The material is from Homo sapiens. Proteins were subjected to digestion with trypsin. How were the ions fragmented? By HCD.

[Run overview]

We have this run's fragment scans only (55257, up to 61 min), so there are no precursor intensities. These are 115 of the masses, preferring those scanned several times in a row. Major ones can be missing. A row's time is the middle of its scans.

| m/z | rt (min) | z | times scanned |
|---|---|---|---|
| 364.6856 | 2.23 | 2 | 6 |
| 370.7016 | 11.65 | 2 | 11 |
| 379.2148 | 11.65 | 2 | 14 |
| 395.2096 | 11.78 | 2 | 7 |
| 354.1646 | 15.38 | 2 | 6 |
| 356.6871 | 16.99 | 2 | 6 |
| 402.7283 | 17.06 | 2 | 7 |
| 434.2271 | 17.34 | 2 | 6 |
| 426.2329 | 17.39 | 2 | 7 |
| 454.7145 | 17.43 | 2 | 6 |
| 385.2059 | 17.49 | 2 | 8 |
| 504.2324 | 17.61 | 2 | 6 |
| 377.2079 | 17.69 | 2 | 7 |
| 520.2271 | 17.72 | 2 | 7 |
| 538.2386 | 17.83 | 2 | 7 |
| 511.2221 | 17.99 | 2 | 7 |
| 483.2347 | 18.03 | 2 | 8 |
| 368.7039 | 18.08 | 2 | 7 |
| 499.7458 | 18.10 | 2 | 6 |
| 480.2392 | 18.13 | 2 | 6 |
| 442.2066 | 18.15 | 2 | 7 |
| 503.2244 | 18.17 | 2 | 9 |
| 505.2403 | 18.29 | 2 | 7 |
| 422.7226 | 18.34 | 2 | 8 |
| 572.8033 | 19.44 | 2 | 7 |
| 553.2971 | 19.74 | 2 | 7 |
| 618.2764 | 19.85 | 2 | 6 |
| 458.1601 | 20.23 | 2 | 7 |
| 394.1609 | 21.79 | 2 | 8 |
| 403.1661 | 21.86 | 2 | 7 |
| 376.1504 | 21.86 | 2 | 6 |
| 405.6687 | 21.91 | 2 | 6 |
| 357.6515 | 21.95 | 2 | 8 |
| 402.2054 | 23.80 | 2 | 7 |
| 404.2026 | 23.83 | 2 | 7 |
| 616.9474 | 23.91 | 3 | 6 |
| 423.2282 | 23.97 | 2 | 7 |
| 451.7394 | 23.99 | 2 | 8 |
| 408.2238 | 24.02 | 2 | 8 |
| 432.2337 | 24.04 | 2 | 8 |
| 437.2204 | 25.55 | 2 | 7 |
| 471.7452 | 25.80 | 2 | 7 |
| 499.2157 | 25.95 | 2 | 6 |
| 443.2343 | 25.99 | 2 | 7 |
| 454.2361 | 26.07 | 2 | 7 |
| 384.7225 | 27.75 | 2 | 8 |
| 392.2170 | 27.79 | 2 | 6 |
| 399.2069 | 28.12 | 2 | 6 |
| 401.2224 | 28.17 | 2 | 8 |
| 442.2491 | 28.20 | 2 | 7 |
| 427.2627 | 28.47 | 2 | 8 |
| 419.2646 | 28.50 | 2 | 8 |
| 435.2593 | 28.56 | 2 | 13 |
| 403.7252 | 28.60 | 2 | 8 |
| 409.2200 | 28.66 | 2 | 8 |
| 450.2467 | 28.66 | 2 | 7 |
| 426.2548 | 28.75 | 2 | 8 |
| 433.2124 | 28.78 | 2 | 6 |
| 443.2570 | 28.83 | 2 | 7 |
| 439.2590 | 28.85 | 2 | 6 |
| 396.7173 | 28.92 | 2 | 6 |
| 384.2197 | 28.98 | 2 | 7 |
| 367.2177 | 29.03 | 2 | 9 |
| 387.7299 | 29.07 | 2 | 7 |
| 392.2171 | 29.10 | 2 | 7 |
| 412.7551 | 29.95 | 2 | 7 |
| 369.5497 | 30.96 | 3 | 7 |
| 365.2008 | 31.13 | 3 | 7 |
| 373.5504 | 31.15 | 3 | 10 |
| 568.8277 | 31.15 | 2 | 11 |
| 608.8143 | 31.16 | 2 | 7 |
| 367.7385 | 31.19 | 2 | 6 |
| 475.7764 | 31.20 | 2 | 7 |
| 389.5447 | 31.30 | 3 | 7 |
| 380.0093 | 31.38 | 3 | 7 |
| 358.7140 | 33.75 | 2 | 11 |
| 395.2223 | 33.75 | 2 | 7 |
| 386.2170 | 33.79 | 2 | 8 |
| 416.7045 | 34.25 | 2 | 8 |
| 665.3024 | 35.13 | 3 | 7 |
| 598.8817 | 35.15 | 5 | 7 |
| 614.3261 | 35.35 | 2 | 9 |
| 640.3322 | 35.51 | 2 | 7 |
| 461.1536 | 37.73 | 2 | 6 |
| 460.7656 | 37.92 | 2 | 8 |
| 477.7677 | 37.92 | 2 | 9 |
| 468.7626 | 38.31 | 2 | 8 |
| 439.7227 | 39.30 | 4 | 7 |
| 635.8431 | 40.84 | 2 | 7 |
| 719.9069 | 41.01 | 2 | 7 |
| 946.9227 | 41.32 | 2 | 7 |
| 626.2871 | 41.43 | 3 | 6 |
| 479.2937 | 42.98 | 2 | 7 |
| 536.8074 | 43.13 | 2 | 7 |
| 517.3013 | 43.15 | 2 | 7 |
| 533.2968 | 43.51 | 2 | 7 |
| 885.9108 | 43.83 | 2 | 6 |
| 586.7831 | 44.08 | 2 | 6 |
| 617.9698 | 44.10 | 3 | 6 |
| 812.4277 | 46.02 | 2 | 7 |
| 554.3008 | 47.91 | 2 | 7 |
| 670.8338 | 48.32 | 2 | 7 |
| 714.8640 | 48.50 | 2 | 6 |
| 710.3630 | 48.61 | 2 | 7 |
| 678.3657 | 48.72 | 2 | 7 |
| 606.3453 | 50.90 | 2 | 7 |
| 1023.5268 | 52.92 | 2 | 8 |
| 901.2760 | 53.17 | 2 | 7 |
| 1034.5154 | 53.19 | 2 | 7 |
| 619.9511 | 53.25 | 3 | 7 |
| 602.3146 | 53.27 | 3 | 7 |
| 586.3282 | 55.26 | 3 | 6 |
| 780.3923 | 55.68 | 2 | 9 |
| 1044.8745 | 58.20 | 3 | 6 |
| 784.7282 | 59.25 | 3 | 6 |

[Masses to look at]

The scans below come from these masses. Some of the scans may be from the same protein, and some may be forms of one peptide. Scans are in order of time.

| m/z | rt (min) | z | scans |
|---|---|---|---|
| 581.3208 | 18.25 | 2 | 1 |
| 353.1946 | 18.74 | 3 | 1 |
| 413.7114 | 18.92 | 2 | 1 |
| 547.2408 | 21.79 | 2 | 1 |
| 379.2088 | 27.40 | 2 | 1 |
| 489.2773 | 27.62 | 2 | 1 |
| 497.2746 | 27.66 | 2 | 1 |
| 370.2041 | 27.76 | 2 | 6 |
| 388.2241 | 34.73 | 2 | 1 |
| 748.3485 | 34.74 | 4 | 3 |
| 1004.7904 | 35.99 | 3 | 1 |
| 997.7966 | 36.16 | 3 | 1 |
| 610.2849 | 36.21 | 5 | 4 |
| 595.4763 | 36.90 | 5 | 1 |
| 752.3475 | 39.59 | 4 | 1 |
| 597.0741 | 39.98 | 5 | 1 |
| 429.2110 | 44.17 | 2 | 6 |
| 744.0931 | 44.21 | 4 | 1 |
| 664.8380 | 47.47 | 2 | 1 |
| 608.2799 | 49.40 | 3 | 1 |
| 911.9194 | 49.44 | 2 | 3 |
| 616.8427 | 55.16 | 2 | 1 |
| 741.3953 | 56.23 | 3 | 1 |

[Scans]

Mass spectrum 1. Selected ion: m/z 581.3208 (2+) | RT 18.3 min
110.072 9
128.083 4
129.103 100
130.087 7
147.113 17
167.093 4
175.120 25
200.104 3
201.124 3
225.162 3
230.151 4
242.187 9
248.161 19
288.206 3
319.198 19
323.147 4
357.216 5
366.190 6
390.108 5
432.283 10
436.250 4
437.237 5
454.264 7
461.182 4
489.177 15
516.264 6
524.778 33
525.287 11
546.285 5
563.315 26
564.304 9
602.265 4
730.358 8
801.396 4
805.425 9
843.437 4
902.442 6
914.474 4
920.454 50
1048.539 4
Fragment annotation: y(1) (147.113), y(2) (248.161), y(3) (319.198), y(4) (432.283), y(7) (805.425), y(8) (920.454), y(9) (1048.539), y(9)^2+ (524.778), b(2) (242.187), b(3) (357.216), b(6) (730.358), b(7) (843.437), b(8) (914.474), y(1)-H2O (129.103), y(1)-NH3 (130.087), y(2)-H2O (230.151), y(8)-H2O (902.442), y(9)-NH3^2+ (516.264), b(2)-NH3 (225.162), internal DC(cam)N (390.108), internal DC(cam)NV (489.177)
Best hit: LKDC(cam)NVIATK 99%
Source protein: Bridge-like lipid transfer protein family member 3B (BLTP3B, A0JNW5)

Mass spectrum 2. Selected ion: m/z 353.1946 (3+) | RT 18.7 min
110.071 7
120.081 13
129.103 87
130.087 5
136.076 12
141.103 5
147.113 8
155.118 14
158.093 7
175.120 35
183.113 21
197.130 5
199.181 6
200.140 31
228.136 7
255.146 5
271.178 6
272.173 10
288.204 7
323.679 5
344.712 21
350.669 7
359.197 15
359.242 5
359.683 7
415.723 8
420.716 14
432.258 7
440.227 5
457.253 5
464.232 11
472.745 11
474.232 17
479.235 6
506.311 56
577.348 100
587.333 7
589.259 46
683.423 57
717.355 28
Fragment annotation: y(1) (175.120), y(2) (272.173), y(4) (474.232), y(5) (589.259), y(6) (717.355), y(7)^2+ (415.723), y(8)^2+ (472.745), b(2) (228.136), y(1)-NH3 (158.093), y(2)-NH3 (255.146), y(6)-NH3^2+ (350.669), y(8)-NH3^2+ (464.232), a(2) (200.140)
Best hit: INLKDDSPR 99%
Source protein: Bridge-like lipid transfer protein family member 3B (BLTP3B, A0JNW5)

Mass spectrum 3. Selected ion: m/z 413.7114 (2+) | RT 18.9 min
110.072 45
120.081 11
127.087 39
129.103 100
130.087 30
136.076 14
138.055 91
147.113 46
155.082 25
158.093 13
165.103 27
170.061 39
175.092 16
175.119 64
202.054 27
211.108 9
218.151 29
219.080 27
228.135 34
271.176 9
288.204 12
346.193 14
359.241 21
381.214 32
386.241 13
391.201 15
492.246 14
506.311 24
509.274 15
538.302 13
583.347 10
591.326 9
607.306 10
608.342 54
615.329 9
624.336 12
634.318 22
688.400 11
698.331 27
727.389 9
Fragment annotation: y(1) (147.113), y(2) (218.151), y(3) (381.214), y(4) (509.274), y(5) (608.342), b(2) (219.080), y(1)-H2O (129.103), y(1)-NH3 (130.087), y(4)-NH3 (492.246), b(2)-CH4SO (155.082), internal VQY (391.201), imm Y (136.076)
Best hit: AM(ox)VQYAK 99%
Source protein: Bridge-like lipid transfer protein family member 3B (BLTP3B, A0JNW5)

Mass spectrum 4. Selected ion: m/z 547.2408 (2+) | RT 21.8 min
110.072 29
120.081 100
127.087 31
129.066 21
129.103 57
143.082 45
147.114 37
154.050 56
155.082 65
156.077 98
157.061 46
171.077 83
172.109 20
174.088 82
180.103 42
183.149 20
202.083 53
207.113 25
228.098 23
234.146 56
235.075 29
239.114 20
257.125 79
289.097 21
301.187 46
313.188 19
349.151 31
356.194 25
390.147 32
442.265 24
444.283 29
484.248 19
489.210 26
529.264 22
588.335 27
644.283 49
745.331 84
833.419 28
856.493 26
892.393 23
Fragment annotation: y(1) (156.077), y(2) (257.125), y(3) (356.194), y(4) (484.248), y(5) (644.283), y(6) (745.331), y(7) (892.393), b(2) (202.083), b(3) (349.151), y(2)-H2O (239.114), a(2) (174.088), internal C(cam)Q (289.097), internal TC(cam)Q (390.147), internal TC(cam)QV (489.210), imm H (110.072), imm F (120.081)
Best hit: NSFTC(cam)QVTH 99%

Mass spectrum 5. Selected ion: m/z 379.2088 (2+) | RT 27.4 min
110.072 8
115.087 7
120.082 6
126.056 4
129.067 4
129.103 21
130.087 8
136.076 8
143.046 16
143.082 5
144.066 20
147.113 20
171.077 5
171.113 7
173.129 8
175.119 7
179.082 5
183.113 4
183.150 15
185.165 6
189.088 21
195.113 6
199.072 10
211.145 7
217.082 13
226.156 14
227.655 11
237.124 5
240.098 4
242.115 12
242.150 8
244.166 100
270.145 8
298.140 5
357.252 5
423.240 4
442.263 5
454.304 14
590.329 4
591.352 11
Fragment annotation: y(1) (147.113), y(2) (244.166), y(3) (357.252), y(4) (454.304), y(4)^2+ (227.655), b(2) (217.082), y(1)-H2O (129.103), y(1)-NH3 (130.087), y(2)-H2O (226.156), b(2)-H2O (199.072), a(2) (189.088), internal PL-CO (183.150), internal PL (211.145)
Best hit: ESSPLPK 98%
Source protein: Zinc finger protein 532 (ZNF532, Q9HCE3)

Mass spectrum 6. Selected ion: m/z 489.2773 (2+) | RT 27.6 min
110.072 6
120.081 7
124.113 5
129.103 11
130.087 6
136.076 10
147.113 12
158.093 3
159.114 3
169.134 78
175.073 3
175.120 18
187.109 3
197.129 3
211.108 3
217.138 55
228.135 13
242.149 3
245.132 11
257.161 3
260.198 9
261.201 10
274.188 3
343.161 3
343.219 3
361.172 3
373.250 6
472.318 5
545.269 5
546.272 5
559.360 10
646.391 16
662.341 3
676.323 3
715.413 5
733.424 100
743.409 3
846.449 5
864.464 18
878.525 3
Fragment annotation: y(1) (175.120), y(2) (274.188), y(5) (559.360), y(6) (646.391), y(7) (733.424), y(8) (864.464), b(2) (245.132), y(1)-NH3 (158.093), y(2)-NH3 (257.161), y(7)-H2O (715.413), y(8)-H2O (846.449), a(2) (217.138), internal SV-CO (159.114), internal SS (175.073), internal SV (187.109), internal SSSV (361.172)
Best hit: LMSSSVVVR 99%
Source protein: Bridge-like lipid transfer protein family member 3B (BLTP3B, A0JNW5)

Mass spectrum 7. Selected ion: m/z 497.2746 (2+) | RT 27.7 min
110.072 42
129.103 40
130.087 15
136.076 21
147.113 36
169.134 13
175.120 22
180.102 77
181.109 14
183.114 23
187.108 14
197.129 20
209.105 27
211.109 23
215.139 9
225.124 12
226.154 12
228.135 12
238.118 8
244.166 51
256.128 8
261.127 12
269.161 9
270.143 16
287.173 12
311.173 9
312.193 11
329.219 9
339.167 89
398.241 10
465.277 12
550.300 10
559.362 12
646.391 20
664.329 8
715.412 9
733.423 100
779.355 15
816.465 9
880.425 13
Relative to scan 6, the neutral mass is about 15.99 Da heavier. The peaks in common include that scan's y(1), y(5), y(6) and y(7). Moved by the same mass: that scan's b(2) to 261.127.
Fragment annotation: y(1) (175.120), y(5) (559.362), y(6) (646.391), y(7) (733.423), b(2) (261.127), y(7)-H2O (715.412), y(8)-CH4SO (816.465), b(2)-CH4SO (197.129), p-CH4SO^2+ (465.277)
Best hit: LM(ox)SSSVVVR 99%
Source protein: Bridge-like lipid transfer protein family member 3B (BLTP3B, A0JNW5)

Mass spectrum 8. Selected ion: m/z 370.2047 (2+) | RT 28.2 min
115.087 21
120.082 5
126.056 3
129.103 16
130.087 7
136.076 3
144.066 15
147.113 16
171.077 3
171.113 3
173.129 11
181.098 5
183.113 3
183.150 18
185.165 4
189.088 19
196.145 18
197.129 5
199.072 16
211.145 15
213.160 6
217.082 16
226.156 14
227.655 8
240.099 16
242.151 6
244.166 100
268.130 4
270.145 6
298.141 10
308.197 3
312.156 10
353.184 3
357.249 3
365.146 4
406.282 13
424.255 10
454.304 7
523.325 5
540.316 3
Against scan 5, this peptide measures about 18.01 Da lighter. The peaks in common include that scan's b(2), y(1), y(2), y(3), y(4) and y(4)^2+.
Fragment annotation: y(1) (147.113), y(2) (244.166), y(3) (357.249), y(4) (454.304), y(4)^2+ (227.655), y(5) (523.325), b(2) (217.082), y(1)-H2O (129.103), y(1)-NH3 (130.087), y(2)-H2O (226.156), b(2)-H2O (199.072), b(4)-H2O (365.146), a(2) (189.088), internal PL-CO (183.150), internal PL (211.145), internal PLP (308.197)
Best hit: ESS(-h2o)PLPK 85%
Source protein: Zinc finger protein 532 (ZNF532, Q9HCE3)

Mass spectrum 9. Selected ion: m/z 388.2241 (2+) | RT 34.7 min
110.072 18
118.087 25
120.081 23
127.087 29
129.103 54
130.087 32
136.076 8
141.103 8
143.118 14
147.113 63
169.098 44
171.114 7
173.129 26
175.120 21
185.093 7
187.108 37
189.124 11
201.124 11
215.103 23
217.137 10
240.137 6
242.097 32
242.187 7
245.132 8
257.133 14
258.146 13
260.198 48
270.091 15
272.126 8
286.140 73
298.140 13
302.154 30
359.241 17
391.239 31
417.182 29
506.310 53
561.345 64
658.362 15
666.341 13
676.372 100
Fragment annotation: y(1) (147.113), y(2) (260.198), y(3) (391.239), y(5) (561.345), y(6) (676.372), b(2) (215.103), b(3) (272.126), y(1)-H2O (129.103), y(1)-NH3 (130.087), y(2)-H2O (242.187), y(6)-H2O (658.362), a(2) (187.108), internal DGL (286.140), internal GLM (302.154), internal DGLM (417.182)
Best hit: VDGLMLK 98%
Source protein: Bridge-like lipid transfer protein family member 3B (BLTP3B, A0JNW5) (or a close relative)

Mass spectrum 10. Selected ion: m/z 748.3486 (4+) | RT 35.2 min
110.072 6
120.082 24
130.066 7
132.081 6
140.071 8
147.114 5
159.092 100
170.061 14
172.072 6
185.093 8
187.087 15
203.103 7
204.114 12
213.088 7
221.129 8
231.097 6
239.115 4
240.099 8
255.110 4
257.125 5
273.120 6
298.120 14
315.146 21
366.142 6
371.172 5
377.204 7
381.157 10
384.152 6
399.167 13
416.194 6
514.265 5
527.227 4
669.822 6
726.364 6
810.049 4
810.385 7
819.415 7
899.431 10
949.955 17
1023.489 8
Fragment annotation: y(1) (147.114), y(3) (377.204), y(4) (514.265), y(11)^2+ (669.822), y(12)^2+ (726.364), y(14)^2+ (819.415), y(15)^2+ (899.431), y(16)^2+ (949.955), y(17)^2+ (1023.489), b(2) (231.097), b(2)-H2O (213.088), b(3)-H2O (399.167), b(4)-H2O (527.227), a(2) (203.103), internal GN (172.072), internal HT (239.115), internal GNT-H2O (255.110), internal QQ (257.125), internal GNT (273.120), internal WQ (315.146), internal TWQ (416.194), imm H (110.072), imm F (120.082), imm W (159.092)
Best hit: ETWQQGNTFTC(cam)SVLHEGLHNHHTEK 90%

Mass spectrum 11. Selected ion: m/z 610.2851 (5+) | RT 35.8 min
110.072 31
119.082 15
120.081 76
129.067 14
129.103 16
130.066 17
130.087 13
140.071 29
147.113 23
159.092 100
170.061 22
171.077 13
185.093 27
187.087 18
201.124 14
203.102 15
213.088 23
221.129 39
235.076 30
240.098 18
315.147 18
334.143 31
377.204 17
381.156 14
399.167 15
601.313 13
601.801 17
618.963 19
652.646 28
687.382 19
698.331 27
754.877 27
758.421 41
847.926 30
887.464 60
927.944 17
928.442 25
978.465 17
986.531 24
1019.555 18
Fragment annotation: y(1) (147.113), y(3) (377.204), y(11)^2+ (698.331), y(12)^2+ (754.877), y(14)^2+ (847.926), y(15)^2+ (927.944), y(15)^3+ (618.963), y(16)^2+ (978.465), y(16)^3+ (652.646), y(1)-H2O (129.103), y(1)-NH3 (130.087), b(2)-H2O (213.088), b(3)-H2O (399.167), a(2) (203.102), internal WQ (315.147), imm H (110.072), imm F (120.081), imm W (159.092), y(15)^2+ 13C (928.442)
Best hit: ETWQQGNTFTC(cam)SVLHEGLHNH(cam)HTEK 10%; alternatively ETWQQGNTFTC(cam)SVLHEGLHNHH(cam)TEK 10%; alternatively ETWQQGNTFTC(cam)SVLHEGLH(cam)NHHTEK 10%; alternatively ETWQQGNTFTC(cam)SVLH(cam)EGLHNHHTEK 5%
Localization is not certain.

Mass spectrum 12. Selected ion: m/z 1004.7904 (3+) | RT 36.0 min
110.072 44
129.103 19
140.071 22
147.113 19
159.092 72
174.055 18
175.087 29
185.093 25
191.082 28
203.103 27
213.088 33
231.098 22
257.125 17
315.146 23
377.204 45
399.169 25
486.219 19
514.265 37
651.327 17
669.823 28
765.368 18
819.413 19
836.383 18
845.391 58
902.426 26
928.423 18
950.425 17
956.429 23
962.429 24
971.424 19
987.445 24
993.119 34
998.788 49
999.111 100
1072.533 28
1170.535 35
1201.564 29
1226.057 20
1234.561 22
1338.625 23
Fragment annotation: no ion series assigned
Best hit: none found

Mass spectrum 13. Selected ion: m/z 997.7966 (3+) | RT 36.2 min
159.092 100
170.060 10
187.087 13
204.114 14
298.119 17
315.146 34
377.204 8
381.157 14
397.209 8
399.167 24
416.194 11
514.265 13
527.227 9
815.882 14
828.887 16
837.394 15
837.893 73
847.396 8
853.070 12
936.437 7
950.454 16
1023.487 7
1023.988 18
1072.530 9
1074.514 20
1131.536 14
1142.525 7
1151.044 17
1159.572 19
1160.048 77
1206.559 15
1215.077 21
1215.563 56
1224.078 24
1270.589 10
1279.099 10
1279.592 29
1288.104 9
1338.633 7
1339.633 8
Fragment annotation: y(3) (377.204), y(4) (514.265), y(9) (1072.530), y(11) (1338.633), y(17)^2+ (1023.487), y(19)^2+ (1131.536), y(20)^2+ (1160.048), y(21)^2+ (1224.078), y(22)^2+ (1288.104), y(20)-H2O^2+ (1151.044), y(21)-H2O^2+ (1215.077), y(21)-NH3^2+ (1215.563), y(22)-H2O^2+ (1279.099), y(22)-NH3^2+ (1279.592), b(3)-H2O (399.167), b(4)-H2O (527.227), internal WQ (315.146), internal TWQ (416.194), imm W (159.092), y(11) 13C (1339.633)
Best hit: ETWQQGN(deam)TFTC(cam)SVLHEGLHNHHTEK 25%; alternatively ETWQQGNTFTC(cam)SVLHEGLHN(deam)HHTEK 10%
Localization is not certain.

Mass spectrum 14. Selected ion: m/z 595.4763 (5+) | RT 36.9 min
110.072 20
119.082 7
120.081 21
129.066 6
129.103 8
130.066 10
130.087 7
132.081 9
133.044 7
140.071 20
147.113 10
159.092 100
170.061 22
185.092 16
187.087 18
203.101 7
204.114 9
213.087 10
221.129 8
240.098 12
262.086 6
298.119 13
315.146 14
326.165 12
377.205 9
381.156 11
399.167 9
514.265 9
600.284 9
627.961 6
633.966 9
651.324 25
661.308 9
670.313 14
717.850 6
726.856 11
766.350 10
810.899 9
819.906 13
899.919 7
Fragment annotation: y(1) (147.113), y(3) (377.205), y(4) (514.265), y(5) (651.324), y(5)^2+ (326.165), y(11)^2+ (661.308), y(12)^2+ (717.850), y(14)^2+ (810.899), y(16)^3+ (627.961), y(1)-H2O (129.103), y(1)-NH3 (130.087), b(2)-H2O (213.087), b(3)-H2O (399.167), a(2) (203.101), internal TC(cam) (262.086), internal WQ (315.146), imm H (110.072), imm F (120.081), imm C(cam) (133.044), imm W (159.092)
Best hit: ETWQQGNTFTC(cam)SVLHEGLHN(-nh3)HHTEK 35%

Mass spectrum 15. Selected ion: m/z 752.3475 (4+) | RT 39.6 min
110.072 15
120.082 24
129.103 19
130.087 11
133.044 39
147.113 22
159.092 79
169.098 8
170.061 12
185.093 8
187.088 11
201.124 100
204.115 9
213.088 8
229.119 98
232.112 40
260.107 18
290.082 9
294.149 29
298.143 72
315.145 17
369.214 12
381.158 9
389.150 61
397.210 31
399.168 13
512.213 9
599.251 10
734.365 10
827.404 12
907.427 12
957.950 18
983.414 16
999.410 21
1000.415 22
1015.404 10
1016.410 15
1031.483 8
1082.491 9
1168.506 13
Fragment annotation: y(1) (147.113), y(8) (1031.483), y(12)^2+ (734.365), y(14)^2+ (827.404), y(15)^2+ (907.427), y(16)^2+ (957.950), y(1)-H2O (129.103), y(1)-NH3 (130.087), b(2)-H2O (213.088), b(3)-H2O (399.168), imm H (110.072), imm F (120.082), imm C(cam) (133.044), imm W (159.092)
Best hit: ETWQQGNTFTC(cam)SVLHEGLHNH(ox)HTEK 10%; alternatively ETWQQGNTFTC(cam)SVLHEGLHNHH(ox)TEK 10%; alternatively ETWQQGNTFTC(cam)SVLHEGLH(ox)NHHTEK 10%; alternatively ETWQQGNTFTC(cam)SVLH(ox)EGLHNHHTEK 10%
Localization is not certain.

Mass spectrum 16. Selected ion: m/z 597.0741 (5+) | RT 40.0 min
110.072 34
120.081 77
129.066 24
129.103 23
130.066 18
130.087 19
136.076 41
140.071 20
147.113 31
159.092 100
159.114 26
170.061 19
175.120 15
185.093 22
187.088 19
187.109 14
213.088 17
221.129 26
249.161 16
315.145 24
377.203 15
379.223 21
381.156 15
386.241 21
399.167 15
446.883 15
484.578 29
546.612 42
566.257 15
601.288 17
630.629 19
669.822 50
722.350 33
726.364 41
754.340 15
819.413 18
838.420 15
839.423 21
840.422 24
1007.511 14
Fragment annotation: y(1) (147.113), y(3) (377.203), y(10)^2+ (601.288), y(11)^2+ (669.822), y(11)^3+ (446.883), y(12)^2+ (726.364), y(12)^3+ (484.578), y(14)^2+ (819.413), y(14)^3+ (546.612), y(16)^3+ (630.629), y(1)-H2O (129.103), y(1)-NH3 (130.087), b(2)-H2O (213.088), b(3)-H2O (399.167), internal SV-CO (159.114), internal SV (187.109), internal WQ (315.145), imm H (110.072), imm F (120.081), imm W (159.092)
Best hit: ETWQQGNTFTC(triox)SVLHEGLHNHHTEK 35%

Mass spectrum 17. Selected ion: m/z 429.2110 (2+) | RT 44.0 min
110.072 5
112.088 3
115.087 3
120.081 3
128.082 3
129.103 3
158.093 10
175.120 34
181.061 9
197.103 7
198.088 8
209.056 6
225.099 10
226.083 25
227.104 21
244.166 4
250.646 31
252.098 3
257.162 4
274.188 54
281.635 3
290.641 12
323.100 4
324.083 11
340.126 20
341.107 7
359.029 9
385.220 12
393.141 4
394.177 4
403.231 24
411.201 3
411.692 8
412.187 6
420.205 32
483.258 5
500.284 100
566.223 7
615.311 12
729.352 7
Fragment annotation: y(1) (175.120), y(2) (274.188), y(3) (403.231), y(4) (500.284), y(4)^2+ (250.646), y(5) (615.311), y(6) (729.352), y(1)-NH3 (158.093), y(2)-NH3 (257.162), y(3)-H2O (385.220), y(4)-NH3 (483.258), b(2)-H2O (225.099), b(2)-NH3 (226.083), b(3)-H2O (340.126), b(3)-NH3 (341.107), b(5)-H2O (566.223), p-H2O^2+ (420.205), internal PE (227.104), imm R-NH3 (112.088)
Best hit: QNDPEVR 99%

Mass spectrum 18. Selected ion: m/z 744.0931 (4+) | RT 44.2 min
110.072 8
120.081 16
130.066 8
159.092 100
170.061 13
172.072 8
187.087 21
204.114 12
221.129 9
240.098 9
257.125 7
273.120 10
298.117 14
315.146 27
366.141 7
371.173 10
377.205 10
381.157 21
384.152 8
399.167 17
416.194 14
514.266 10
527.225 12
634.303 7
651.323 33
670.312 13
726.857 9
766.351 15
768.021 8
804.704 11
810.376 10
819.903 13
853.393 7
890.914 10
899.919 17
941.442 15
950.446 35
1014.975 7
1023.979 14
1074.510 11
Fragment annotation: y(3) (377.205), y(4) (514.266), y(5) (651.323), y(15)^2+ (890.914), y(16)^2+ (941.442), y(17)^2+ (1014.975), y(21)^3+ (810.376), y(5)-NH3 (634.303), b(3)-H2O (399.167), b(4)-H2O (527.225), internal GN (172.072), internal QQ (257.125), internal GNT (273.120), internal WQ (315.146), internal TWQ (416.194), imm H (110.072), imm F (120.081), imm W (159.092)
Best hit: ETWQQGNTFTC(cam)SVLHEGLHN(-nh3)HHTEK 35%

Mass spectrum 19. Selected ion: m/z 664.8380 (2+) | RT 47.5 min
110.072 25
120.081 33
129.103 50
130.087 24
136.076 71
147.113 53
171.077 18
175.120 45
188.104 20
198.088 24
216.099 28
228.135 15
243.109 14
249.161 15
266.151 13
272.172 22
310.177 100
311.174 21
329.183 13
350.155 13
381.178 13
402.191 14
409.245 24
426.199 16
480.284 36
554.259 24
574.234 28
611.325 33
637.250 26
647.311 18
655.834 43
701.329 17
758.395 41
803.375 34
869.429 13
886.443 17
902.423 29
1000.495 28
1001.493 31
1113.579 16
Fragment annotation: y(1) (147.113), y(2) (310.177), y(3) (409.245), y(4) (480.284), y(5) (611.325), y(6) (758.395), y(7) (886.443), y(8) (1000.495), y(9) (1113.579), b(2) (216.099), b(3) (329.183), y(1)-H2O (129.103), y(1)-NH3 (130.087), y(7)-NH3 (869.429), b(2)-H2O (198.088), b(3)-H2O (311.174), b(4)-NH3 (426.199), b(5)-NH3 (554.259), b(6)-NH3 (701.329), b(8)-H2O (902.423), b(9)-H2O (1001.493), a(2) (188.104), p-H2O^2+ (655.834), internal LN (228.135), internal NQ (243.109), internal FMA (350.155), imm F (120.081), imm Y (136.076)
Best hit: QSLNQFMAVYK 99%
Source protein: Bridge-like lipid transfer protein family member 3B (BLTP3B, A0JNW5)

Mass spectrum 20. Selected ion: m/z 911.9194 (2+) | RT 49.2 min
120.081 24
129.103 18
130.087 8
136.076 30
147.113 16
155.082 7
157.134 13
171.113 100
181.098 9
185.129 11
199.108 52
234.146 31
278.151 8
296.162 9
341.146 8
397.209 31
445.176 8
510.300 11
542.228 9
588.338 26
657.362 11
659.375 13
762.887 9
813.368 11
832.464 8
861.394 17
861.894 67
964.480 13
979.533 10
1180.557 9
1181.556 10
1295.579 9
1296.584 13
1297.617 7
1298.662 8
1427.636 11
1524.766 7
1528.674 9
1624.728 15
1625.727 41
Fragment annotation: y(1) (147.113), y(2) (234.146), y(5) (657.362), y(8) (964.480), y(10) (1180.557), y(11) (1295.579), y(14) (1624.728), y(15)^2+ (861.394), b(2) (199.108), b(3) (296.162), b(4) (397.209), y(1)-H2O (129.103), y(1)-NH3 (130.087), b(2)-H2O (181.098), b(3)-H2O (278.151), a(2) (171.113), internal PTMD (445.176), internal PPTMD (542.228), imm F (120.081), imm Y (136.076), y(10) 13C (1181.556), y(11) 13C (1296.584)
Best hit: TPPTMDTDGSYFLYSK 99%

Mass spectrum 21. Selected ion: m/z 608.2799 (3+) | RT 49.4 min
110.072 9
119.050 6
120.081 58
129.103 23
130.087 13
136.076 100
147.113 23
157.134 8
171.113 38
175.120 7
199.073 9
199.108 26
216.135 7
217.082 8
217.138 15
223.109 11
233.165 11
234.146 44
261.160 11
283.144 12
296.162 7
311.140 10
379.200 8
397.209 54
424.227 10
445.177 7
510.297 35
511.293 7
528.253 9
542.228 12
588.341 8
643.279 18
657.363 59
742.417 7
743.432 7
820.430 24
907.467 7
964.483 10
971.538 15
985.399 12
Same neutral mass as scan 20, at another charge and at about the same time. The peaks in common include that scan's b(2), b(3), b(4), y(1), y(2), y(5) and y(8).
Fragment annotation: y(1) (147.113), y(2) (234.146), y(4) (510.297), y(5) (657.363), y(6) (820.430), y(7) (907.467), y(8) (964.483), b(2) (199.108), b(3) (296.162), b(4) (397.209), b(5) (528.253), b(6) (643.279), y(1)-H2O (129.103), y(1)-NH3 (130.087), y(2)-H2O (216.135), b(4)-H2O (379.200), b(10)-H2O (985.399), a(2) (171.113), internal DT-H2O (199.073), internal DT (217.082), internal FL-CO (233.165), internal FL (261.160), internal YF-CO (283.144), internal YF (311.140), internal YFL (424.227), internal PTMD (445.177), internal PPTMD (542.228), imm F (120.081), imm Y (136.076)
Best hit: TPPTMDTDGSYFLYSK 99%

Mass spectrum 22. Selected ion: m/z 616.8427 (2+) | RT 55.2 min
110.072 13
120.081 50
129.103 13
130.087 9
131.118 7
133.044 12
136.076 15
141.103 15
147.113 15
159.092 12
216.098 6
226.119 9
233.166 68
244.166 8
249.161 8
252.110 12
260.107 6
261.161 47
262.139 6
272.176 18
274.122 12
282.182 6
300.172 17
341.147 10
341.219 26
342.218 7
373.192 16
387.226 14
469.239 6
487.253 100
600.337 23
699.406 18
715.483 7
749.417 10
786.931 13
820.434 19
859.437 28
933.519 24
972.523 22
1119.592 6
Fragment annotation: y(1) (147.113), y(2) (262.139), y(4) (487.253), y(5) (600.337), y(6) (699.406), y(7) (859.437), y(8) (972.523), y(9) (1119.592), b(2) (261.161), y(1)-H2O (129.103), y(1)-NH3 (130.087), y(4)-H2O (469.239), a(2) (233.166), internal PQ (226.119), internal C(cam)V (260.107), internal LC(cam) (274.122), internal PQD (341.147), internal LC(cam)V (373.192), imm F (120.081), imm C(cam) (133.044)
Best hit: LFLC(cam)VLPQDK 99%
Source protein: TBC1 domain family member 5 (TBC1D5, Q92609)

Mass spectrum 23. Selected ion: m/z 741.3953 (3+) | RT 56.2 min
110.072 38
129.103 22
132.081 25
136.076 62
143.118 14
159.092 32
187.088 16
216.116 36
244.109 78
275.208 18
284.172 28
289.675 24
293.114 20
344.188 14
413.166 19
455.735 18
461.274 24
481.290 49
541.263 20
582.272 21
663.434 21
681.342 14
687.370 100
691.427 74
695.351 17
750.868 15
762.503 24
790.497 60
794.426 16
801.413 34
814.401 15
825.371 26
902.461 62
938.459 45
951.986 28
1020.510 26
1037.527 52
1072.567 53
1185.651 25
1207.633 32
Fragment annotation: imm H (110.072)
Best hit: VPVSFEHARRPLGPSTC(cam)RR 25%

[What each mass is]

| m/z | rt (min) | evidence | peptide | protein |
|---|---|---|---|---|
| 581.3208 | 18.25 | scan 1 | LKDC(cam)NVIATK | BLTP3B |
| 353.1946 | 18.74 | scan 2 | INLKDDSPR | BLTP3B |
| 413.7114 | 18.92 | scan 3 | AM(ox)VQYAK | BLTP3B |
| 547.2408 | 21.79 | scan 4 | NSFTC(cam)QVTH | - |
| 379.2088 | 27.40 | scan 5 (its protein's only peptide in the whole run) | ESSPLPK | ZNF532 (rests on one peptide) |
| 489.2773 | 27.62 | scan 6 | LMSSSVVVR | BLTP3B |
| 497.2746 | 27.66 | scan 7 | LM(ox)SSSVVVR | BLTP3B |
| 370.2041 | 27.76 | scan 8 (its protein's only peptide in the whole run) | ESS(-h2o)PLPK | ZNF532 (rests on one peptide) |
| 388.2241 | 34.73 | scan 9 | VDGLMLK | BLTP3B (or a close relative) |
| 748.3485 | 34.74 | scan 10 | ETWQQGNTFTC(cam)SVLHEGLHNHHTEK | - |
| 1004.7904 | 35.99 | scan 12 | not assigned | - |
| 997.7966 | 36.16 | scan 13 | ETWQQGN(deam)TFTC(cam)SVLHEGLHNHHTEK (only a guess) | - |
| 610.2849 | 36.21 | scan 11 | ETWQQGNTFTC(cam)SVLHEGLHNH(cam)HTEK (only a guess) | - |
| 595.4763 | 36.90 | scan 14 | ETWQQGNTFTC(cam)SVLHEGLHN(-nh3)HHTEK (only a guess) | - |
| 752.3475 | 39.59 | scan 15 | ETWQQGNTFTC(cam)SVLHEGLHNH(ox)HTEK (only a guess) | - |
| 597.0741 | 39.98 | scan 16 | ETWQQGNTFTC(triox)SVLHEGLHNHHTEK (only a guess) | - |
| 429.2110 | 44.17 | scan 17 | QNDPEVR | - |
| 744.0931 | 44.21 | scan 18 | ETWQQGNTFTC(cam)SVLHEGLHN(-nh3)HHTEK (only a guess) | - |
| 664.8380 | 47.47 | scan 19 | QSLNQFMAVYK | BLTP3B |
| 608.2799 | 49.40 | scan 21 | TPPTMDTDGSYFLYSK | - |
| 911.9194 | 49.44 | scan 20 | TPPTMDTDGSYFLYSK | - |
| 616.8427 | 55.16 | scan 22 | LFLC(cam)VLPQDK | TBC1D5 |
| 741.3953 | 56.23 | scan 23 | VPVSFEHARRPLGPSTC(cam)RR (only a guess) | - |

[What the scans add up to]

- Scans 1, 2, 3, 6, 7, 9 and 19: 6 peptides of Bridge-like lipid transfer protein family member 3B (BLTP3B, A0JNW5). These scans cover residues 224-233, 252-258, 453-461, 550-560, 575-581 and 1321-1329 of its 1464 residues. 1 of the peptides could also come from a close relative.